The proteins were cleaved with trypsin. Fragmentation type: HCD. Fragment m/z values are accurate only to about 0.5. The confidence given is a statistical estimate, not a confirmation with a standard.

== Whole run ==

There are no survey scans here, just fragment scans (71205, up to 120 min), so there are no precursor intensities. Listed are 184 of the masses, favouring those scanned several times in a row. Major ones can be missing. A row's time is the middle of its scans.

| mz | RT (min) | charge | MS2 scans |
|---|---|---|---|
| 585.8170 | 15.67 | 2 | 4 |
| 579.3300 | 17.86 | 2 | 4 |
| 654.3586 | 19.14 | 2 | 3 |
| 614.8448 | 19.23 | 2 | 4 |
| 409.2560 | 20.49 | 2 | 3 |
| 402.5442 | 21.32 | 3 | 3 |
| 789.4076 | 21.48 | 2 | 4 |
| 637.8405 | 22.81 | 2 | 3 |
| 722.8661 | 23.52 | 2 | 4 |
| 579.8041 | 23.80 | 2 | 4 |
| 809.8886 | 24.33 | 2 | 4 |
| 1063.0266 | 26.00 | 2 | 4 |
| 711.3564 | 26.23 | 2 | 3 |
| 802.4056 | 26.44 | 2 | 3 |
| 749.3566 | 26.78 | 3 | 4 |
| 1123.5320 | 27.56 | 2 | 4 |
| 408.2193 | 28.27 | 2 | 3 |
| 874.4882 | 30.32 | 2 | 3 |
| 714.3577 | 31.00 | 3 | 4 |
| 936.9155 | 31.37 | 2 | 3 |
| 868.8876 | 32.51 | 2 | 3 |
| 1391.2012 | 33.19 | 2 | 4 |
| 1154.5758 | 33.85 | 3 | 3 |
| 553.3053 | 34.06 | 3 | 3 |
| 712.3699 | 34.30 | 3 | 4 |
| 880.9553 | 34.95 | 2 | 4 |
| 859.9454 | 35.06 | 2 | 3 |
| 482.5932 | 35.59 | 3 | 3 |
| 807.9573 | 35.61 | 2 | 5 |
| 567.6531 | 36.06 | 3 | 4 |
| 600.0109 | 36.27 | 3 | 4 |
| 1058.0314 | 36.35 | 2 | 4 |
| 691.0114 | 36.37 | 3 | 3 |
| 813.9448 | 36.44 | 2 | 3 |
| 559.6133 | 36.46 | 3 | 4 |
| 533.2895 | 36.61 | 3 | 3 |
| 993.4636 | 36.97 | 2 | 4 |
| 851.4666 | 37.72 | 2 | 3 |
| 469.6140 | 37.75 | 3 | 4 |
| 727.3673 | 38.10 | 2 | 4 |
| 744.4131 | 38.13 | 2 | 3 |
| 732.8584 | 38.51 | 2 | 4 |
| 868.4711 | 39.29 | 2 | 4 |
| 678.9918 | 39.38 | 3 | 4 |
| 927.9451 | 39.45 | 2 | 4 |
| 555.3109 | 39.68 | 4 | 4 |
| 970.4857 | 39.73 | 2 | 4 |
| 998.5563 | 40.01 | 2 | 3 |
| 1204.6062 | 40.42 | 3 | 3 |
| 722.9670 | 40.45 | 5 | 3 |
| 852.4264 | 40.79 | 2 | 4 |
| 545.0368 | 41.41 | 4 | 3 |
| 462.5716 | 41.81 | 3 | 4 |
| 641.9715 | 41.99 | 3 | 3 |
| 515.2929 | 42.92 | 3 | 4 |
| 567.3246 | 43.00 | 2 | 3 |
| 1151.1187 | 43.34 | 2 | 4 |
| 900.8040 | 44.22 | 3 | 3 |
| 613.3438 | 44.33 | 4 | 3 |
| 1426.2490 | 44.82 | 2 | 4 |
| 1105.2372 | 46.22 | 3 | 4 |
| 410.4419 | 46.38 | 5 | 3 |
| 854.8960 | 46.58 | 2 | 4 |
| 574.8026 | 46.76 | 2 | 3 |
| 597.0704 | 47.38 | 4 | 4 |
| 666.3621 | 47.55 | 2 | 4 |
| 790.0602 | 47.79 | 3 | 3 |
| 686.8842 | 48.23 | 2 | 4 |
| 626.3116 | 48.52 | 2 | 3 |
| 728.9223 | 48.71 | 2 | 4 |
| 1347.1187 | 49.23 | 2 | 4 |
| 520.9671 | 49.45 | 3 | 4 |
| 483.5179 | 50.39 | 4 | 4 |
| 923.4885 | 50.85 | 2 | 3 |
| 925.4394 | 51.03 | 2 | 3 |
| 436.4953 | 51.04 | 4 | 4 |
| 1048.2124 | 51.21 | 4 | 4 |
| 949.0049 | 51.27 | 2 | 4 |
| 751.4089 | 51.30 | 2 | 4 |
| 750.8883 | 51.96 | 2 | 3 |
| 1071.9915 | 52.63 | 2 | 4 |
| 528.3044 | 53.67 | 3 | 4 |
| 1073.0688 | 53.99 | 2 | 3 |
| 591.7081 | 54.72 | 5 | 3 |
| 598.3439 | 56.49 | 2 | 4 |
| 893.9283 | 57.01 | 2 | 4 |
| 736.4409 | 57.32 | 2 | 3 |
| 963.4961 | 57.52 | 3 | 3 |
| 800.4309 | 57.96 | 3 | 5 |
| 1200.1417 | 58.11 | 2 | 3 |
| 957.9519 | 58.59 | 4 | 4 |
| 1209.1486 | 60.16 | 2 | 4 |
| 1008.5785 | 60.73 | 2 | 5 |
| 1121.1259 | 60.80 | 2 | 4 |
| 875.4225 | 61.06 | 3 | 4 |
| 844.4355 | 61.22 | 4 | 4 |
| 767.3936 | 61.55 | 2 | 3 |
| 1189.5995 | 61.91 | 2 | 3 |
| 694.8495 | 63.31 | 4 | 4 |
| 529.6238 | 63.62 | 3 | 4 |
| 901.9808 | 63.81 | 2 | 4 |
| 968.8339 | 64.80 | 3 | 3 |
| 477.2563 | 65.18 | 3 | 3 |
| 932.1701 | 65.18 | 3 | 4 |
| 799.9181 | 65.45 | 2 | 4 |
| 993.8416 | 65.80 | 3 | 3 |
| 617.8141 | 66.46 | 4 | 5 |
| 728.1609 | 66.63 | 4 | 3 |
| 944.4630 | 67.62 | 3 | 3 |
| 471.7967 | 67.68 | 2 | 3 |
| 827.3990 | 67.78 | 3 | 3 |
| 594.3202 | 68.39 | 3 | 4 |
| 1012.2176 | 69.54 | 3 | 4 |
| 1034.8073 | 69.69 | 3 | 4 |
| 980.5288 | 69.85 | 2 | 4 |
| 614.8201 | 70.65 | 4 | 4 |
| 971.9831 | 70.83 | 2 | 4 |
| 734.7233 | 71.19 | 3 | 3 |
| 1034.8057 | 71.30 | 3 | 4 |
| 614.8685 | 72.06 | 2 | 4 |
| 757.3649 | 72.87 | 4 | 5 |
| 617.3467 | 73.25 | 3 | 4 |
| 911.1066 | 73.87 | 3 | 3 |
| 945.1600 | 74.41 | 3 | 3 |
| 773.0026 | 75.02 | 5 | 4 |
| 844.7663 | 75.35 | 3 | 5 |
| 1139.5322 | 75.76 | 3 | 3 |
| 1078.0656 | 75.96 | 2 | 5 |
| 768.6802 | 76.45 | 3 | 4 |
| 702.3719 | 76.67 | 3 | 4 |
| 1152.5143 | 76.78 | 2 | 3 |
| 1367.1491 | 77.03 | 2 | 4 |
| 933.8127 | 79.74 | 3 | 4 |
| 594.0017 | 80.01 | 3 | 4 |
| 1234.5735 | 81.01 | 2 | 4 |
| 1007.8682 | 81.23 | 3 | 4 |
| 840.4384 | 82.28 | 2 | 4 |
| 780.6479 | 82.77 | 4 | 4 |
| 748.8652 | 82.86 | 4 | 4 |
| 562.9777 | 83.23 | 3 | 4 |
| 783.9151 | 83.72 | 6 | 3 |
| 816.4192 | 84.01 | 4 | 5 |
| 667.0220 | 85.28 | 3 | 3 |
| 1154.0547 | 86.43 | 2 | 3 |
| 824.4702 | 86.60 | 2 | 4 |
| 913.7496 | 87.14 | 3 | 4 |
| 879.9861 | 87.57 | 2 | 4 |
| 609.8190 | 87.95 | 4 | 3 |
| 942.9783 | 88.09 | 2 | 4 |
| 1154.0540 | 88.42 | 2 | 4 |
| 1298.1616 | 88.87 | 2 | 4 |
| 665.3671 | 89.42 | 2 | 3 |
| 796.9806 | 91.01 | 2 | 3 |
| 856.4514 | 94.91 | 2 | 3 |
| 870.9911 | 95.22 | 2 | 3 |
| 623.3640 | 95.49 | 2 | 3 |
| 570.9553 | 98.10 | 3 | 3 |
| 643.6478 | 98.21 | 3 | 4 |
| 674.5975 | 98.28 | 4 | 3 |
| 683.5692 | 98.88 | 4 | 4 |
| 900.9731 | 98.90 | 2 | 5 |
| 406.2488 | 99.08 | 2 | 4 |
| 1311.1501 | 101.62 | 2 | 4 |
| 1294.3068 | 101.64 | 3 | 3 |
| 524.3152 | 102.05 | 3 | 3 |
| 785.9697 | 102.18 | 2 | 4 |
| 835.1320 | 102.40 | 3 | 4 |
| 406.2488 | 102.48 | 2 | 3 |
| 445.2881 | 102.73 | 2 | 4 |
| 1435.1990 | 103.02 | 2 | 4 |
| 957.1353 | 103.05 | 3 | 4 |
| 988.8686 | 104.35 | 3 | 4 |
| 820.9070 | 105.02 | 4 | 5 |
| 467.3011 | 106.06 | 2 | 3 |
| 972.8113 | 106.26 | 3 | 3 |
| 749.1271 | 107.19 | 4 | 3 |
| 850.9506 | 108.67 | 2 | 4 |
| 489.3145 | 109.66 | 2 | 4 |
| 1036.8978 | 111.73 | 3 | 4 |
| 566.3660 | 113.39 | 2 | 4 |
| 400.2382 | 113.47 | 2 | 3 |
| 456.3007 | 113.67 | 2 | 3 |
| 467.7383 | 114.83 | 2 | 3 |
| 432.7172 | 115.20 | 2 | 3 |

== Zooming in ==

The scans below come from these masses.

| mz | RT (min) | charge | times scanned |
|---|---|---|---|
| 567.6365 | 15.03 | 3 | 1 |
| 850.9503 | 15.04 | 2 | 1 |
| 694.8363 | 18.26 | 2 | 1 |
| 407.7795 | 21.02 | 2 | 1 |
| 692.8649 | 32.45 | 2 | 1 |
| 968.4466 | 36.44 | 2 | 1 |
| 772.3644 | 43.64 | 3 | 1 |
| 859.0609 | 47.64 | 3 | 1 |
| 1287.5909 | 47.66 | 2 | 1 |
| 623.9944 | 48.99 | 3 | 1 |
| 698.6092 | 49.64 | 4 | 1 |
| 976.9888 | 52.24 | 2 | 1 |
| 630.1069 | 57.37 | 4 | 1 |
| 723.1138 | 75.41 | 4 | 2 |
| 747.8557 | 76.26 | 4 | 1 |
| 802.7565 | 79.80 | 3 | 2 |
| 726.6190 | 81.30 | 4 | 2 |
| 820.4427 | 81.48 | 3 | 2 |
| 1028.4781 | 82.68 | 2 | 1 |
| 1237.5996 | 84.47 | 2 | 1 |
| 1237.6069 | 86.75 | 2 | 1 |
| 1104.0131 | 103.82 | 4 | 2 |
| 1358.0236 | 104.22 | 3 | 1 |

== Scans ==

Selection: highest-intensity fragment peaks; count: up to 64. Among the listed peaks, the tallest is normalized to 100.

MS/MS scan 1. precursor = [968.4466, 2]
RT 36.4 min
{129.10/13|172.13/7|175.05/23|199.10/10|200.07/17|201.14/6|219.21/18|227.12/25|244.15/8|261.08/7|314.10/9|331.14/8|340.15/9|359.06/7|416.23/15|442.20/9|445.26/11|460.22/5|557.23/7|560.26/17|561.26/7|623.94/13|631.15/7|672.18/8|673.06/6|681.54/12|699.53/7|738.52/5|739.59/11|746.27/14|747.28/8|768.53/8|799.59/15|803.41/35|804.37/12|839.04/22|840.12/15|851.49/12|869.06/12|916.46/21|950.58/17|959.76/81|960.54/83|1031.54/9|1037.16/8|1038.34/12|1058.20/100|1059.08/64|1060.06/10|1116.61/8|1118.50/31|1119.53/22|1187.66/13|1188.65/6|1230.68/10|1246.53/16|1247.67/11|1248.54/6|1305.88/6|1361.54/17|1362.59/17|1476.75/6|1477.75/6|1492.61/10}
Possible peptides: {"QAMEDN(deam)KSDIGWGSQIR": "almost certain"}
Fragment annotation: 959.76 is precursor-H2O²⁺, 803.41 is y_7, 1118.50 is y_10, 175.05 is y_1, 1119.53 is y_10+i, 916.46 is y_8, 1361.54 is y_12, 1362.59 is y_12+i, 560.26 is y_5, 200.07 is b_2, 1246.53 is y_11, 416.23 is y_3, 746.27 is y_6, 623.94 is y_11²⁺, 681.54 is y_12²⁺, 869.06 is y_15²⁺, 804.37 is y_7+i, 1247.67 is y_11+i, 1492.61 is a_14, 1031.54 is y_9, 314.10 is b_3-NH3, 442.20 is b_4-H2O, 331.14 is b_3, 672.18 is b_6-H2O, 747.28 is y_6+i, 557.23 is b_5-H2O, 172.13 is a_2, 561.26 is y_5+i, 1476.75 is y_13, 1477.75 is y_13+i, 460.22 is b_4

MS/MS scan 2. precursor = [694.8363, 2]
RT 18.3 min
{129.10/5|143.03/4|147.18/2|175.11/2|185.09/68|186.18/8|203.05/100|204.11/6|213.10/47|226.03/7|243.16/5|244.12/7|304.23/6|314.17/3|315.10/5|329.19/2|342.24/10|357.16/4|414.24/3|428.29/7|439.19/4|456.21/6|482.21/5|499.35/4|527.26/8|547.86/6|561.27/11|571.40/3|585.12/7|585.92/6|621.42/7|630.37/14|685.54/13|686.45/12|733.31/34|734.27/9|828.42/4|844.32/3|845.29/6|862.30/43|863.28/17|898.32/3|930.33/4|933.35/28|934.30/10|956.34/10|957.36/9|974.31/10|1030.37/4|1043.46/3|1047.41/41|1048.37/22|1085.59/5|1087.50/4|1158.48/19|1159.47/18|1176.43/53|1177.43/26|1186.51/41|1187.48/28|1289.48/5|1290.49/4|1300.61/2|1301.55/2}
Possible peptides: {"VLENAEGDRTTPS": "almost certain"}
Fragment annotation: 203.05 is y_2, 185.09 is a_2, 1176.43 is y_11, 213.10 is b_2, 862.30 is y_8, 1047.41 is y_10, 1186.51 is b_11, 733.31 is y_7, 933.35 is y_9, 1187.48 is b_11+i, 1177.43 is y_11+i, 1048.37 is y_10+i, 1158.48 is y_11-H2O or a_11, 863.28 is y_8+i, 685.54 is precursor-H2O²⁺, 561.27 is y_5, 934.30 is y_9+i, 342.24 is b_3, 956.34 is a_9, 734.27 is y_7+i, 527.26 is b_5, 428.29 is a_4, 456.21 is b_4, 304.23 is y_3, 845.29 is y_8-NH3, 1289.48 is y_12, 1085.59 is b_10, 1290.49 is y_12+i, 1030.37 is y_10-NH3, 439.19 is b_4-NH3, 499.35 is a_5, 828.42 is b_8, 844.32 is y_8-H2O, 314.17 is a_3

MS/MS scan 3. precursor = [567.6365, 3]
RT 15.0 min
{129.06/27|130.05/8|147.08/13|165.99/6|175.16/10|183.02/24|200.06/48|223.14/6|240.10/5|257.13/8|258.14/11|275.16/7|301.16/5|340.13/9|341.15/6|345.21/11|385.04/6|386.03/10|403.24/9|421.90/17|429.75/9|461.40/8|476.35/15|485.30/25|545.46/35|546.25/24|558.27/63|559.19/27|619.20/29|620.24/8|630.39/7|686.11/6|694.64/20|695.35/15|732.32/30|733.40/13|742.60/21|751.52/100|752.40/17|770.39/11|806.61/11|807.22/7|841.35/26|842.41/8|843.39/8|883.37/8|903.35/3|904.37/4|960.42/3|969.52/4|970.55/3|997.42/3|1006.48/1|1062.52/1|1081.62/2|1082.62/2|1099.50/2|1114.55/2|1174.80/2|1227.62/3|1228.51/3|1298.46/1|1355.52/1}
Possible peptides: {"AQLERDKQLSEQQK": "almost certain"}
Fragment annotation: 751.52 is y_12²⁺, 200.06 is b_2, 732.32 is y_6, 619.20 is y_5, 129.06 is y_1-H2O, 841.35 is b_7, 485.30 is b_8²⁺, 183.02 is b_2-NH3, 694.64 is y_11²⁺, 476.35 is b_8-H2O²⁺ or b_12³⁺, 147.08 is y_1, 733.40 is y_6+i, 258.14 is y_2-NH3, 806.61 is y_13-H2O²⁺, 403.24 is y_3, 257.13 is y_2-H2O, 843.39 is y_7-NH3, 620.24 is y_5+i, 630.39 is y_10²⁺, 275.16 is y_2, 969.52 is b_8, 970.55 is b_8+i

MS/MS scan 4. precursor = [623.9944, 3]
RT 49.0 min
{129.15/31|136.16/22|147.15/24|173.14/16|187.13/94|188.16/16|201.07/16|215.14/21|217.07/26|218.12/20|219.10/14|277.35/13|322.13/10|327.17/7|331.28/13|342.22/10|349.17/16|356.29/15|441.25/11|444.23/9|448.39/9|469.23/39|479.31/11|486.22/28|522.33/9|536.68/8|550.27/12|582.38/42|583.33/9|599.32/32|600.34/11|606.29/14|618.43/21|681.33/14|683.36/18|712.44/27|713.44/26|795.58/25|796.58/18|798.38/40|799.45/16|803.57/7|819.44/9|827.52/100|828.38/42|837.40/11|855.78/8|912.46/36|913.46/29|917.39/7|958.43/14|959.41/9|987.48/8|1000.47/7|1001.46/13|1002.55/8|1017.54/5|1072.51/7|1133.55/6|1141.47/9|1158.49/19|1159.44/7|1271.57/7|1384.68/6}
Possible peptides: {"ARQLLTDNMDILHAMK": "almost certain"}
Fragment annotation: 827.52 is y_7, 828.38 is y_7+i, 582.38 is b_5, 798.38 is b_7, 469.23 is b_4, 912.46 is b_8, 599.32 is y_5, 129.15 is y_1-H2O, 486.22 is y_4, 712.44 is y_6, 147.15 is y_1, 1158.49 is b_10, 683.36 is b_6, 799.45 is b_7+i, 349.17 is y_3, 356.29 is b_3, 958.43 is y_8, 441.25 is a_4, 600.34 is y_5+i, 342.22 is b_6²⁺, 959.41 is y_8+i, 522.33 is b_9²⁺, 1141.47 is b_10-NH3, 583.33 is b_5+i, 536.68 is y_9²⁺, 1159.44 is b_10+i, 1271.57 is b_11, 1072.51 is y_9, 1384.68 is b_12

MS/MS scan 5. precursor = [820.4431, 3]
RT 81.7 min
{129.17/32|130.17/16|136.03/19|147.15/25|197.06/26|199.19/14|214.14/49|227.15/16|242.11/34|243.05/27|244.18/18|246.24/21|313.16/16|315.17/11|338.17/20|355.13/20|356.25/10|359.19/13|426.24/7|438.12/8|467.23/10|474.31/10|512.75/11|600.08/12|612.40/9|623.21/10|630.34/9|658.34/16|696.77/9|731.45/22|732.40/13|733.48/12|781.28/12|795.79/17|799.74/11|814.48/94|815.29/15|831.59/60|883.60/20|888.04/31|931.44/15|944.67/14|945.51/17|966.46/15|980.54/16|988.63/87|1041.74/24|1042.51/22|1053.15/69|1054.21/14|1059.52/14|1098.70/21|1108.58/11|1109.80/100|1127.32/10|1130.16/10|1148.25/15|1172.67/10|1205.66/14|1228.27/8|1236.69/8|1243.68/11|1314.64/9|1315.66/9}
Possible peptides: {"QLLESNIAEFAALQATREDIVK": "almost certain"}
Fragment annotation: 1109.80 is y_20²⁺, 814.48 is precursor-H2O³⁺, 988.63 is y_18²⁺, 1053.15 is y_19²⁺, 831.59 is y_15²⁺, 214.14 is a_2, 242.11 is b_2, 129.17 is y_1-H2O, 888.04 is y_16²⁺, 147.15 is y_1, 731.45 is y_13²⁺, 1098.70 is b_20-H2O²⁺, 246.24 is y_2, 355.13 is b_3, 338.17 is b_3-NH3, 795.79 is y_14²⁺, 980.54 is b_9-H2O, 658.34 is y_12²⁺, 1148.25 is b_21-H2O²⁺, 931.44 is y_8, 1059.52 is y_9, 359.19 is y_3, 600.08 is b_11-H2O²⁺, 1243.68 is y_11, 1172.67 is y_10, 474.31 is y_4, 467.23 is b_4-NH3, 1315.66 is y_12+i, 1314.64 is y_12, 426.24 is b_8-H2O²⁺

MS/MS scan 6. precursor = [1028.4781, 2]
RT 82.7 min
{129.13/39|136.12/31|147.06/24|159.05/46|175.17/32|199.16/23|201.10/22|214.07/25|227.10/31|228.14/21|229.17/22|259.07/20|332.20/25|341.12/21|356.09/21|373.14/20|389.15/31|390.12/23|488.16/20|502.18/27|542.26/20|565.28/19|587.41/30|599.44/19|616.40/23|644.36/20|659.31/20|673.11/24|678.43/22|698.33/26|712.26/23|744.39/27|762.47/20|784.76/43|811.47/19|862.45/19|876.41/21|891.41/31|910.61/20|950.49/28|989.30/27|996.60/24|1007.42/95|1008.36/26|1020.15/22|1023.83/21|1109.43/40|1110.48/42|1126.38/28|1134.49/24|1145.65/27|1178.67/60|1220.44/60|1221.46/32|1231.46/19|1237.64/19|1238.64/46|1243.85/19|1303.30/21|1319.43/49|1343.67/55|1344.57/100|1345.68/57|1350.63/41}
Possible peptides: {"EEMTSQLQSMFQNLGGQK": "almost certain"}
Fragment annotation: 1350.63 is y_12, 1109.43 is y_10, 129.13 is y_1-H2O, 389.15 is y_4, 891.41 is y_8, 502.18 is y_5, 744.39 is y_7, 332.20 is y_3, 147.06 is y_1, 390.12 is b_3, 616.40 is y_6, 259.07 is b_2, 1237.64 is y_11

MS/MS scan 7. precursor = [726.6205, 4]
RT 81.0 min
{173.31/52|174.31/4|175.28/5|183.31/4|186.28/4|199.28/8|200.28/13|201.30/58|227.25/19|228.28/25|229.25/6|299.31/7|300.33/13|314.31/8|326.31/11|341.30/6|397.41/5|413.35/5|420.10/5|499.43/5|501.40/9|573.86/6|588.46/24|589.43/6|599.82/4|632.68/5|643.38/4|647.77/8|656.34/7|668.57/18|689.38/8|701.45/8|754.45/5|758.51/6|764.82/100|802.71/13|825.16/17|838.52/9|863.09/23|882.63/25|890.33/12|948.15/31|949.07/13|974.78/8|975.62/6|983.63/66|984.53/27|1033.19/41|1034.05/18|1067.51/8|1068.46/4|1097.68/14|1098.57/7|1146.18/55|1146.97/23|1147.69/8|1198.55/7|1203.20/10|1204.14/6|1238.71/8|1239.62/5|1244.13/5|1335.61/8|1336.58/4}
Possible peptides: unassigned

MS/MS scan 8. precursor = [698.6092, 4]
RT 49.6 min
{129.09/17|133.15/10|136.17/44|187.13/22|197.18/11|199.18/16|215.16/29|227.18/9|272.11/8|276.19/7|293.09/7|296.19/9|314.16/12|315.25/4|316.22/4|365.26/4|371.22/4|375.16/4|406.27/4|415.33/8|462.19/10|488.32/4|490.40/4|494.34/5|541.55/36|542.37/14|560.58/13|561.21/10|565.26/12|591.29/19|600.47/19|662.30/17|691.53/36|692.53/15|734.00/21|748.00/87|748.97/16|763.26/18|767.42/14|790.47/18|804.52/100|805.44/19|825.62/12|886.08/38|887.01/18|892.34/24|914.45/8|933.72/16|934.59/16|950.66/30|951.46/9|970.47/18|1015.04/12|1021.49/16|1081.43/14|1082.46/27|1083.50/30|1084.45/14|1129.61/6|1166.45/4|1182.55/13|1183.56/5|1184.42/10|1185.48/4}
Possible peptides: {"AITEQRRPASEAALLYEETAESVEK": "almost certain"}
Fragment annotation: 804.52 is b_15²⁺, 748.00 is b_14²⁺, 136.17 is imm(Y), 886.08 is b_16²⁺, 691.53 is b_13²⁺, 950.66 is b_17²⁺, 892.34 is y_8, 591.29 is y_5, 763.26 is y_7, 129.09 is y_1-H2O, 662.30 is y_6, 1021.49 is y_9, 1015.04 is b_18²⁺, 462.19 is y_4, 1184.42 is y_10, 296.19 is y_5²⁺, 415.33 is b_4, 276.19 is y_2, 1185.48 is y_10+i, 375.16 is y_3, 1166.45 is y_10-H2O

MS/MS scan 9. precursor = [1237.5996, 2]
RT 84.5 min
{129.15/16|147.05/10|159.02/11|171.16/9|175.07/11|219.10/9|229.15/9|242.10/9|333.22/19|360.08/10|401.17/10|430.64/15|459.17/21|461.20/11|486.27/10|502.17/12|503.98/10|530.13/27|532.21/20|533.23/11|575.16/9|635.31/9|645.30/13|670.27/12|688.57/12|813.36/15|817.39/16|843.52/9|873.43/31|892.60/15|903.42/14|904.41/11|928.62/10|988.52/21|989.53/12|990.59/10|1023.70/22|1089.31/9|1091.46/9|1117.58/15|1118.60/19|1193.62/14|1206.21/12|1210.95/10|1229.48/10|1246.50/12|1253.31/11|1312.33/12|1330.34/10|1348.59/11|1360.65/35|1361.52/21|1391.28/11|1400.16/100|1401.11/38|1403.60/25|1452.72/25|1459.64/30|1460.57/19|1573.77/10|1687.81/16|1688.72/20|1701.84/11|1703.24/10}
Possible peptides: {"LASTEWVDIVNEEN(deam)EVIAQASR": "highly likely"}
Fragment annotation: 1360.65 is y_12, 873.43 is y_8, 1459.64 is y_13, 1361.52 is y_12+i, 988.52 is y_9, 532.21 is y_5, 1688.72 is y_15+i, 333.22 is y_3, 1460.57 is y_13+i, 1687.81 is y_15, 1117.58 is y_10, 645.30 is y_6, 670.27 is b_6-H2O, 502.17 is b_5, 1246.50 is y_11, 989.53 is y_9+i, 175.07 is y_1, 461.20 is y_4, 159.02 is imm(W), 1573.77 is a_14

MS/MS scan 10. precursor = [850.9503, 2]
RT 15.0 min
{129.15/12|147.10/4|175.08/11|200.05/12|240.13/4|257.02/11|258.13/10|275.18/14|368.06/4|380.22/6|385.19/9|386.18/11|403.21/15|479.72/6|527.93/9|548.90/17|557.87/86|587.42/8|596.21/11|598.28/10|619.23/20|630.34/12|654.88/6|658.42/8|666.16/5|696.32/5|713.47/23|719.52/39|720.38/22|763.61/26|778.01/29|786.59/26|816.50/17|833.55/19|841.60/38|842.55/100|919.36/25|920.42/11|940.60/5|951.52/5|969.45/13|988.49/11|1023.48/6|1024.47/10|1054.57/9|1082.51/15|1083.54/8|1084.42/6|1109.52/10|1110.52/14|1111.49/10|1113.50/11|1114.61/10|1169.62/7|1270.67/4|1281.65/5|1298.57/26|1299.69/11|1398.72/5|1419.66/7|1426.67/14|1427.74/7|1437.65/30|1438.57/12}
The same neutral mass as scan 3, at another charge and at about the same time. Recurring here: scan 3's b_2, b_8, y_1, y_2, y_3, y_5 and y_10²⁺.
Possible peptides: {"AQLERDKQLSEQQK": "almost certain"}
Fragment annotation: 778.01 is b_13²⁺, 1298.57 is b_11, 619.23 is y_5, 1082.51 is b_9, 403.21 is y_3, 275.18 is y_2, 1426.67 is b_12, 969.45 is b_8, 630.34 is y_10²⁺, 200.05 is b_2, 1299.69 is b_11+i, 988.49 is y_8, 386.18 is y_3-NH3, 257.02 is y_2-H2O, 598.28 is b_5, 385.19 is y_3-H2O, 1054.57 is a_9, 1083.54 is b_9+i, 1169.62 is b_10, 1427.74 is b_12+i, 951.52 is b_8-H2O, 1281.65 is b_11-NH3, 696.32 is b_6-NH3, 1398.72 is a_12, 1270.67 is a_11, 147.10 is y_1

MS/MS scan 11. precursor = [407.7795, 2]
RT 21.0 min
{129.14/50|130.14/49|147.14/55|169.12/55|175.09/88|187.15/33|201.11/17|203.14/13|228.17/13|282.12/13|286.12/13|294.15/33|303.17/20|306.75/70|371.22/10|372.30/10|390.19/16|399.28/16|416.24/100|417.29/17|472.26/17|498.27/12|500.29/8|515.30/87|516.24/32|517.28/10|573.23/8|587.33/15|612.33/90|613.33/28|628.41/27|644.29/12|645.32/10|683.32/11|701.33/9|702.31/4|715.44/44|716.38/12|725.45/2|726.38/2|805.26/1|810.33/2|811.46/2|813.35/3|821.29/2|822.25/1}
Possible peptides: {"VSLVLRK": "almost certain"}
Fragment annotation: 416.24 is y_3, 515.30 is y_4, 169.12 is b_2-H2O, 147.14 is y_1, 129.14 is y_1-H2O, 715.44 is y_6, 187.15 is b_2, 516.24 is y_4+i, 628.41 is y_5, 303.17 is y_2, 417.29 is y_3+i, 282.12 is b_3-H2O, 286.12 is y_2-NH3, 498.27 is y_4-NH3, 716.38 is y_6+i, 371.22 is a_4

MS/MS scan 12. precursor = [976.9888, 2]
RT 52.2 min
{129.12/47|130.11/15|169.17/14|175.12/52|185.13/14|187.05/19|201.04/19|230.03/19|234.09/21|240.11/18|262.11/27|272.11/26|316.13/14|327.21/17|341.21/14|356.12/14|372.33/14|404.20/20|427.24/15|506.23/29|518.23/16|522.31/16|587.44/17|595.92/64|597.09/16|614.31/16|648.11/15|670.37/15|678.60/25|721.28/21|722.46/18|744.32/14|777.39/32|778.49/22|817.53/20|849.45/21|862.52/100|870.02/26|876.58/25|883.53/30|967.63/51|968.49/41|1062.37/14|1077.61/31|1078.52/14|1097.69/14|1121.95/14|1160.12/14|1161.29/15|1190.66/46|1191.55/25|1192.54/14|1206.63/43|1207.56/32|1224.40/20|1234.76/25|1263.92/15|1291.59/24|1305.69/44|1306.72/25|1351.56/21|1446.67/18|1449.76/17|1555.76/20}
Possible peptides: {"NDPASYVEVEKGQLTFR": "almost certain"}
Fragment annotation: 862.52 is y_15²⁺, 175.12 is y_1, 967.63 is precursor-H2O²⁺, 1305.69 is y_11, 1206.63 is y_10, 1207.56 is y_10+i, 1077.61 is y_9, 1306.72 is y_11+i, 849.45 is y_7, 721.28 is y_6, 1555.76 is y_13, 230.03 is b_2, 327.21 is b_3, 518.23 is y_4-H2O, 648.11 is b_6, 1078.52 is y_9+i

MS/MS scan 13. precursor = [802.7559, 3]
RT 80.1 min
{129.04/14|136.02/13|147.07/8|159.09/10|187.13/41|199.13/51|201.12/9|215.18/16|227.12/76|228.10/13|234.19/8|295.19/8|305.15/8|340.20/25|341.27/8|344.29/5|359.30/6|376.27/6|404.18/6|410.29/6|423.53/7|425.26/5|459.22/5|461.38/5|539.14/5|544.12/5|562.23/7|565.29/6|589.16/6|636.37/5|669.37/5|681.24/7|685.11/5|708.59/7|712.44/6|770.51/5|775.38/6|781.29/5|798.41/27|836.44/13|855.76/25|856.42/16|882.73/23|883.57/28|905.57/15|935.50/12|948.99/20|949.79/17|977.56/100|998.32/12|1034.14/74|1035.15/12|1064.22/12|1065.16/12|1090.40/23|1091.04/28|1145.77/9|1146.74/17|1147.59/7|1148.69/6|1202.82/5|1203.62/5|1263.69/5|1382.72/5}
Possible peptides: {"ILIIGSVN(deam)GDRMPVAGMAAYAASK": "highly likely"}
Fragment annotation: 977.56 is y_20²⁺, 227.12 is b_2, 1034.14 is y_21²⁺, 199.13 is a_2, 1091.04 is y_22²⁺, 798.41 is y_16²⁺ or b_16²⁺, 340.20 is b_3, 855.76 is y_17²⁺, 948.99 is y_19²⁺, 905.57 is y_18²⁺, 129.04 is y_1-H2O, 136.02 is imm(Y), 234.19 is y_2, 305.15 is y_3, 147.07 is y_1, 681.24 is y_7, 712.44 is y_14²⁺, 359.30 is y_4-NH3, 376.27 is y_4, 539.14 is y_5

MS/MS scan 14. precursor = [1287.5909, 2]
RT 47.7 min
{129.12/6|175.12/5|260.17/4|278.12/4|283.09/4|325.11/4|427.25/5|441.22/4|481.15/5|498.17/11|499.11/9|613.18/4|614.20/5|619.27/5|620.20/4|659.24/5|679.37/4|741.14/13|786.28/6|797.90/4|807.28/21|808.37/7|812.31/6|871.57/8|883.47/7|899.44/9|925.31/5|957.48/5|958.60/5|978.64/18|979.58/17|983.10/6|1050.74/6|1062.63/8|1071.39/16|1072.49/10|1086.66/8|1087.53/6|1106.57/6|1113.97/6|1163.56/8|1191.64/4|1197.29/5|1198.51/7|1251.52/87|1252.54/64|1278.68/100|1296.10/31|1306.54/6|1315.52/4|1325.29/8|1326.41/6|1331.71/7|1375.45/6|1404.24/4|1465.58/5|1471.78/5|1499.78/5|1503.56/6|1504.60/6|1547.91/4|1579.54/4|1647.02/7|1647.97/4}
Possible peptides: {"NRMQQQLGDQYSELAANEGYMK": "almost certain"}
Fragment annotation: 1278.68 is precursor-H2O²⁺, 1071.39 is b_9, 741.14 is y_6, 498.17 is y_4, 1072.49 is b_9+i, 899.44 is b_7, 883.47 is y_8, 812.31 is y_7, 1503.56 is y_13, 129.12 is y_1-H2O, 1504.60 is y_13+i, 786.28 is b_6, 1375.45 is y_12, 481.15 is y_4-NH3, 260.17 is y_2-H2O, 278.12 is y_2, 441.22 is y_3

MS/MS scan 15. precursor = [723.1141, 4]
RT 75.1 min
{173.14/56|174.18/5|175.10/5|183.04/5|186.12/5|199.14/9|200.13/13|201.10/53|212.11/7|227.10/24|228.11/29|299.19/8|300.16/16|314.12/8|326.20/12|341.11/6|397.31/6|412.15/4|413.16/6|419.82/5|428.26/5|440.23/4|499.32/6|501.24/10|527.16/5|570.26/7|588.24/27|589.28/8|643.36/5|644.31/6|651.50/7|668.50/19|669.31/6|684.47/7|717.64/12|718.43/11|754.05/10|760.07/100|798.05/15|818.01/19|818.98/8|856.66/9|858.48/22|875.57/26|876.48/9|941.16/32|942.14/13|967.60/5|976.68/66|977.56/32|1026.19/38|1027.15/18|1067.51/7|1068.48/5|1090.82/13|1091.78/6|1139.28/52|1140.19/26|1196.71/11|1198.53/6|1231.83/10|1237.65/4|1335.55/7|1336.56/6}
Possible peptides: {"SLVQANPEVAMDSIVHMTQHISPTQR": "almost certain"}
Fragment annotation: 760.07 is y_20³⁺, 976.68 is y_17²⁺, 173.14 is a_2, 201.10 is b_2, 1139.28 is y_20²⁺, 1026.19 is y_18²⁺, 941.16 is y_16²⁺, 588.24 is y_5, 875.57 is y_15²⁺, 668.50 is y_11²⁺, 818.01 is y_14²⁺, 300.16 is b_3, 798.05 is y_21³⁺, 1090.82 is y_19²⁺, 501.24 is y_4, 1231.83 is y_22²⁺, 589.28 is y_5+i, 1067.51 is y_9, 570.26 is y_5-H2O, 651.50 is y_17³⁺, 1335.55 is y_11, 1198.53 is y_10, 1336.56 is y_11+i, 499.32 is b_5, 175.10 is y_1, 419.82 is y_7²⁺, 967.60 is y_17-H2O²⁺, 183.04 is b_2-H2O, 1068.48 is y_9+i, 428.26 is b_4, 1237.65 is b_12-H2O

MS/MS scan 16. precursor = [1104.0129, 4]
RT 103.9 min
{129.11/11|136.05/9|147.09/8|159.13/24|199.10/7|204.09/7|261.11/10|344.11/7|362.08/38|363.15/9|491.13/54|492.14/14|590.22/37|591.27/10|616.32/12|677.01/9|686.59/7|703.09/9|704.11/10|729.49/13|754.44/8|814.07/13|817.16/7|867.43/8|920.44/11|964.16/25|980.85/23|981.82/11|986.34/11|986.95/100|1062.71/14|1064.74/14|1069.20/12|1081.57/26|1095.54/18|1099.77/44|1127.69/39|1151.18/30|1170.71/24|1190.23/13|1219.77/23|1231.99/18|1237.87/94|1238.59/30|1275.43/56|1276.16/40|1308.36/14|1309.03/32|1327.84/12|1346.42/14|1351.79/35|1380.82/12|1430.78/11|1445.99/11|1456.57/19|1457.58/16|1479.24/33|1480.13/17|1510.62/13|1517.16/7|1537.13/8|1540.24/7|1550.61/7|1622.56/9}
Possible peptides: {"(fo)-FWEVISDEHGIDPTGTYHGDSDLQLDRISVYYNEATGGK": "highly likely"}
Fragment annotation: 1237.87 is y_34³⁺, 1275.43 is y_35³⁺, 491.13 is b_3, 1099.77 is precursor-H2O⁴⁺, 362.08 is b_2 or y_4, 590.22 is b_4, 1351.79 is y_24²⁺, 1479.24 is y_27²⁺, 1151.18 is y_21²⁺, 1081.57 is y_30³⁺, 964.16 is y_17²⁺, 159.13 is imm(W), 1219.77 is y_22²⁺, 1456.57 is b_12, 1308.36 is y_36³⁺, 492.14 is b_3+i, 1062.71 is y_29³⁺, 729.49 is y_13²⁺, 1327.84 is b_34³⁺, 986.34 is b_26³⁺ or y_27³⁺, 1430.78 is y_26²⁺, 129.11 is y_1-H2O, 920.44 is y_25³⁺, 591.27 is b_4+i, 261.11 is y_3, 136.05 is imm(Y), 147.09 is y_1, 1537.13 is y_28²⁺, 204.09 is y_2

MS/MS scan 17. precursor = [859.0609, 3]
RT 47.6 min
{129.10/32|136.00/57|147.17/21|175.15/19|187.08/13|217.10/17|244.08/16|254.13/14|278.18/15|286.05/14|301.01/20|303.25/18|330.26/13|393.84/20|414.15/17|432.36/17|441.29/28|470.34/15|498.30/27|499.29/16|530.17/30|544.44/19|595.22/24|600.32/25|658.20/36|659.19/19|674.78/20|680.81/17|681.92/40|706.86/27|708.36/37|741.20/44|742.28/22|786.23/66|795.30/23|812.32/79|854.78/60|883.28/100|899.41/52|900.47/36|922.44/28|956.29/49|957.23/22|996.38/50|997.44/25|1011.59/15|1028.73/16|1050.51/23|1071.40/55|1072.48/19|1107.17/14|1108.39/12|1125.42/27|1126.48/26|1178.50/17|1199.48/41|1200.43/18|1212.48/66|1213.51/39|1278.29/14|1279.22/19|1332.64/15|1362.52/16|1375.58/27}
Possible peptides: {"NRMQQQLGDQYSELAANEGYMK as its M+1 isotope": "almost certain"}
Fragment annotation: 883.28 is y_8, 812.32 is y_7, 1212.48 is y_11, 786.23 is b_6, 136.00 is imm(Y), 1071.40 is b_9, 899.41 is b_7, 996.38 is y_9, 956.29 is b_8, 741.20 is y_6, 1199.48 is b_10, 681.92 is b_11²⁺, 1213.51 is y_11+i, 658.20 is b_5, 900.47 is b_7+i, 129.10 is y_1-H2O, 530.17 is b_4, 1375.58 is y_12, 498.30 is y_4, 1125.42 is y_10, 997.44 is y_9+i, 600.32 is b_10²⁺, 795.30 is y_7-NH3, 742.28 is y_6+i, 957.23 is b_8+i, 147.17 is y_1, 393.84 is b_6²⁺, 659.19 is b_5+i, 1072.48 is b_9+i, 1200.43 is b_10+i, 1362.52 is b_11, 278.18 is y_2, 254.13 is b_2-NH3

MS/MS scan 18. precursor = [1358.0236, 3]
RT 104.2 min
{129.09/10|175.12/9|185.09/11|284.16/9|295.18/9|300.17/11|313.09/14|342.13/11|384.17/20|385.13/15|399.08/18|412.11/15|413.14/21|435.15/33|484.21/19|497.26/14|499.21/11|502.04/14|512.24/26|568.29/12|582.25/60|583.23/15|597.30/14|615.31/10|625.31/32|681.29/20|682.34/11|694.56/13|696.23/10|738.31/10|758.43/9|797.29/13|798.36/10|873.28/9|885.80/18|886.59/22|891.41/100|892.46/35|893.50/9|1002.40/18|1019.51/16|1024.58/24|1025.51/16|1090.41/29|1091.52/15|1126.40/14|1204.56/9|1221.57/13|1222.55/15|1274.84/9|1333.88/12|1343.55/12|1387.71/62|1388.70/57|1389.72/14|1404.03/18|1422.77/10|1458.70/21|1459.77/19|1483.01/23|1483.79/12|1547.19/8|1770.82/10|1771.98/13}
Possible peptides: {"IDLAVLLGKTPSSMENDSSNLDPSQAPSLAQPLVFSNSK as its M+1 isotope": "about even", "IDLAVLLGKTPSSMEN(deam)DSSNLDPSQAPSLAQPLVFSNSK": "less likely", "IDLAVLLGKTPSSMENDSSN(deam)LDPSQAPSLAQPLVFSNSK": "less likely"}
Fragment annotation (top candidate): 891.41 is y_8, 1387.71 is y_13, 582.25 is y_5, 892.46 is y_8+i, 435.15 is y_4, 625.31 is b_6, 1090.41 is y_10, 512.24 is b_5, 1024.58 is b_10, 1458.70 is y_14, 413.14 is b_4, 681.29 is y_6, 1459.77 is y_14+i, 484.21 is a_5, 1002.40 is y_9-NH3, 1019.51 is y_9, 1025.51 is b_10+i, 1091.52 is y_10+i, 583.23 is y_5+i, 597.30 is a_6, 313.09 is b_6²⁺, 694.56 is y_13²⁺, 682.34 is y_6+i, 342.13 is b_3, 1770.82 is y_17, 738.31 is b_7, 129.09 is y_1-H2O

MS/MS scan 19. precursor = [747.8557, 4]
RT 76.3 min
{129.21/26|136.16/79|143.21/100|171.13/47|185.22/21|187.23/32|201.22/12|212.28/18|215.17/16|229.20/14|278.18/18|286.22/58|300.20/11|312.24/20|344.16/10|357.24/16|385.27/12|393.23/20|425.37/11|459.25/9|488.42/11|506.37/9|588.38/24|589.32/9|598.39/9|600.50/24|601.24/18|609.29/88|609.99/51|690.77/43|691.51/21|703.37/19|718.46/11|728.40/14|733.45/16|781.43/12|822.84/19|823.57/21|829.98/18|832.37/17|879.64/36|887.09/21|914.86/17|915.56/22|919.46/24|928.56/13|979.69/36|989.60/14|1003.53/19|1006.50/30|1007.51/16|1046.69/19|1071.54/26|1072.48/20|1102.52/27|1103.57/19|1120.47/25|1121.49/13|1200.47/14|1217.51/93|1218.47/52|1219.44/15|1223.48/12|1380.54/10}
Possible peptides: {"GLDVEDVKFVINYDYPNSSEDYIHR as its M+1 isotope": "about even", "GLDVEDVKFVIN(deam)YDYPNSSEDYIHR": "less likely"}
Fragment annotation (top candidate): 143.21 is a_2, 1217.51 is y_10, 609.29 is y_10²⁺, 136.16 is imm(Y), 286.22 is b_3, 1218.47 is y_10+i, 171.13 is b_2, 690.77 is y_11²⁺, 1006.50 is y_8, 1102.52 is b_10 or y_9-H2O, 1120.47 is y_9, 588.38 is y_4, 919.46 is y_7, 887.09 is y_14²⁺, 312.24 is y_2, 1003.53 is b_9, 703.37 is y_5, 829.98 is y_13²⁺, 832.37 is y_6, 357.24 is a_4, 1007.51 is y_8+i, 728.40 is b_7, 1200.47 is b_21²⁺ or y_10-NH3, 1121.49 is y_9+i, 385.27 is b_4, 425.37 is y_3, 1380.54 is y_11, 589.32 is y_4+i

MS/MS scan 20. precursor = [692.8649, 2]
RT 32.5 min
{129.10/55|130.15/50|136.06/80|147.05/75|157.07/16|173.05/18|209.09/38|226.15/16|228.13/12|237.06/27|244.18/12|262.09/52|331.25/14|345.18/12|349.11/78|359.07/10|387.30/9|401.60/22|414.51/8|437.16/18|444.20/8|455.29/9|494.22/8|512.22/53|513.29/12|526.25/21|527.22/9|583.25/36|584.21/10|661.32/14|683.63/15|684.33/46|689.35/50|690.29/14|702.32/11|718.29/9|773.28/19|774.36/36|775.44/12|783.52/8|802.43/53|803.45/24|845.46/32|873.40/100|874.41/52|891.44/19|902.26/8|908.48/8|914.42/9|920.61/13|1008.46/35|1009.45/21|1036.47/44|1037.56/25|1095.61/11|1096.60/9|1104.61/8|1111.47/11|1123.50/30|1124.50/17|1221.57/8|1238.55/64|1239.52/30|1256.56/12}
Possible peptides: {"RNALAYLAYSDK": "almost certain"}
Fragment annotation: 873.40 is b_8, 136.06 is imm(Y), 349.11 is y_3, 147.05 is y_1, 1238.55 is b_11, 129.10 is a_1, 512.22 is y_4, 802.43 is b_7, 874.41 is b_8+i, 262.09 is y_2, 689.35 is b_6, 1036.47 is b_9, 583.25 is y_5, 1123.50 is b_10, 1239.52 is b_11+i, 1037.56 is b_9+i, 803.45 is b_7+i, 526.25 is b_5, 437.16 is b_4-H2O, 1124.50 is b_10+i, 683.63 is precursor-H2O²⁺, 661.32 is a_6, 690.29 is b_6+i, 513.29 is y_4+i, 345.18 is b_6²⁺, 584.21 is y_5+i, 527.22 is b_5+i, 455.29 is b_4, 1221.57 is b_11-NH3, 494.22 is y_4-H2O

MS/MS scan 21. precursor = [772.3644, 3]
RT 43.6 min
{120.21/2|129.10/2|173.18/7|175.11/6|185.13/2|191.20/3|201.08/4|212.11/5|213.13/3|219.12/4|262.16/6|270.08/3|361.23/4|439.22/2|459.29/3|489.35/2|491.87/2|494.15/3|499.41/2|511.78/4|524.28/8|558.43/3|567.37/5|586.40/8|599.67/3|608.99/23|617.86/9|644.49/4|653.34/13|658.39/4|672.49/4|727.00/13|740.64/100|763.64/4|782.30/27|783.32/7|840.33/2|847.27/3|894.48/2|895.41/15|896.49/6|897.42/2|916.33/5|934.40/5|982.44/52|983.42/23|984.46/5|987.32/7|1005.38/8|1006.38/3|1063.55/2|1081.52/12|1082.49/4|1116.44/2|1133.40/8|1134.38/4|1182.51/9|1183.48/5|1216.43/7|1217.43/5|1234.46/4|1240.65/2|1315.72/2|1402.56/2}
Possible peptides: {"FASTHTDSSAQTVSLEDYISR": "almost certain"}
Fragment annotation: 982.44 is y_8, 782.30 is y_6, 983.42 is y_8+i, 608.99 is b_12-H2O²⁺, 895.41 is y_7, 653.34 is y_5, 1081.52 is y_9, 1182.51 is y_10, 617.86 is b_12²⁺, 1005.38 is b_10, 1133.40 is b_11, 987.32 is b_10-H2O, 1216.43 is b_12-H2O, 783.32 is y_6+i, 896.49 is y_7+i, 175.11 is y_1, 262.16 is y_2, 1183.48 is y_10+i, 567.37 is b_11²⁺, 916.33 is b_9-H2O, 934.40 is b_9, 658.39 is b_13-H2O²⁺, 1082.49 is y_9+i, 1234.46 is b_12, 1134.38 is b_11+i, 219.12 is b_2, 201.08 is b_2-H2O, 1006.38 is b_10+i, 494.15 is b_10-H2O²⁺, 847.27 is b_8, 191.20 is a_2

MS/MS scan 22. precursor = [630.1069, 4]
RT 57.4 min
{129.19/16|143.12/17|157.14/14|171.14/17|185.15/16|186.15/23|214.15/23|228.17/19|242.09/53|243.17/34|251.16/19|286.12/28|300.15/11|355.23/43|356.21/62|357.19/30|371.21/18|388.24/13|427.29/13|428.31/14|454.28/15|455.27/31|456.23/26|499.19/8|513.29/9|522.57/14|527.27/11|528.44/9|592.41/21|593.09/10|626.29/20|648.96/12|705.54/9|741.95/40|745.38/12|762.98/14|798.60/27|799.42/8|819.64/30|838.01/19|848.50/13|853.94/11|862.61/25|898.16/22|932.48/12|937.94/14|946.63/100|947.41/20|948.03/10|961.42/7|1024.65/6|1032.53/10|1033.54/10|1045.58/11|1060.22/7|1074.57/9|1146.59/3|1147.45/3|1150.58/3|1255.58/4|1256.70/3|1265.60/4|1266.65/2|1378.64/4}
Possible peptides: {"VADIAGVPAQINIAEVRKPELDAK": "almost certain"}
Fragment annotation: 946.63 is y_17²⁺, 741.95 is y_13²⁺, 286.12 is b_3, 798.60 is y_14²⁺, 862.61 is y_15²⁺, 898.16 is y_16²⁺, 626.29 is b_7, 371.21 is a_4, 143.12 is a_2, 171.14 is b_2, 129.19 is y_1-H2O, 428.31 is y_4-H2O, 527.27 is b_6, 593.09 is y_10²⁺ or y_16-H2O³⁺, 499.19 is a_6, 1060.22 is y_20²⁺, 1024.65 is y_19²⁺, 1255.58 is y_11, 1150.58 is b_22²⁺, 1256.70 is y_11+i

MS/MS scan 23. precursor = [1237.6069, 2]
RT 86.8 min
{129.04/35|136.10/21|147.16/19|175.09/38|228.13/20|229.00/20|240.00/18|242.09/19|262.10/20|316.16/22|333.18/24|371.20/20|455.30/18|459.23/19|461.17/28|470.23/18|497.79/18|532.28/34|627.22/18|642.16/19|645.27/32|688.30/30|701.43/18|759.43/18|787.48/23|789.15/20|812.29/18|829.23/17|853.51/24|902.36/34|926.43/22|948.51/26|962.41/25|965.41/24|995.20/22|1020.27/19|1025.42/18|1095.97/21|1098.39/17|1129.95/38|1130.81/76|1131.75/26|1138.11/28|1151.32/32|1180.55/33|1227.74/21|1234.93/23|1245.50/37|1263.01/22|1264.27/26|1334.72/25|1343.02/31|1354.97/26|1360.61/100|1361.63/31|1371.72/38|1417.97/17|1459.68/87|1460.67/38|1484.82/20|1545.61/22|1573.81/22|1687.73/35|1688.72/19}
The same precursor as scan 9, but 2 min later. A modification may sit on another residue here, which would move the fragments between the two sites. Recurring here: scan 9's y_1, y_3, y_4, y_5, y_6, y_12, y_13 and y_15.
Possible peptides: {"LASTEWVDIVN(deam)EENEVIAQASR": "highly likely"}
Fragment annotation: 1360.61 is y_12, 1459.68 is y_13, 175.09 is y_1, 1460.67 is y_13+i, 1245.50 is y_11, 1687.73 is y_15, 532.28 is y_5, 902.36 is b_8, 645.27 is y_6, 1361.63 is y_12+i, 688.30 is b_6, 461.17 is y_4, 333.18 is y_3, 787.48 is b_7, 316.16 is y_3-NH3, 262.10 is y_2, 1688.72 is y_15+i, 759.43 is a_7, 627.22 is y_6-H2O

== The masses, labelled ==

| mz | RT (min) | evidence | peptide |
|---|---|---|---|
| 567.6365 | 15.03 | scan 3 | AQLERDKQLSEQQK |
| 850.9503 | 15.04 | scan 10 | AQLERDKQLSEQQK |
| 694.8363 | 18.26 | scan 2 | VLENAEGDRTTPS |
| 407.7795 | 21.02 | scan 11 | VSLVLRK |
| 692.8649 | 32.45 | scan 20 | RNALAYLAYSDK |
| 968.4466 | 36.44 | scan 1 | QAMEDN(deam)KSDIGWGSQIR |
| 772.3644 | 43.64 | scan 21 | FASTHTDSSAQTVSLEDYISR |
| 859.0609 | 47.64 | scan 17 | NRMQQQLGDQYSELAANEGYMK as its M+1 isotope |
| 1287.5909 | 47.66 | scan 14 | NRMQQQLGDQYSELAANEGYMK |
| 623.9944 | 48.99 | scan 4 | ARQLLTDNMDILHAMK |
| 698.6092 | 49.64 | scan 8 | AITEQRRPASEAALLYEETAESVEK |
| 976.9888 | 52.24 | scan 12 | NDPASYVEVEKGQLTFR |
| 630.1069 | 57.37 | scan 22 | VADIAGVPAQINIAEVRKPELDAK |
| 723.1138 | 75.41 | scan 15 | SLVQANPEVAMDSIVHMTQHISPTQR |
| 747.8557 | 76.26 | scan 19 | GLDVEDVKFVINYDYPNSSEDYIHR as its M+1 isotope (uncertain) |
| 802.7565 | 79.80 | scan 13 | ILIIGSVN(deam)GDRMPVAGMAAYAASK |
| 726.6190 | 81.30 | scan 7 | no label |
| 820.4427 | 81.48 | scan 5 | QLLESNIAEFAALQATREDIVK |
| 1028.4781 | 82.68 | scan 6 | EEMTSQLQSMFQNLGGQK |
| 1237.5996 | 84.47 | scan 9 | LASTEWVDIVNEEN(deam)EVIAQASR |
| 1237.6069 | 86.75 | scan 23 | LASTEWVDIVN(deam)EENEVIAQASR |
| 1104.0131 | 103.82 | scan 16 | (fo)-FWEVISDEHGIDPTGTYHGDSDLQLDRISVYYNEATGGK |
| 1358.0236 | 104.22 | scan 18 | IDLAVLLGKTPSSMENDSSNLDPSQAPSLAQPLVFSNSK as its M+1 isotope (uncertain) |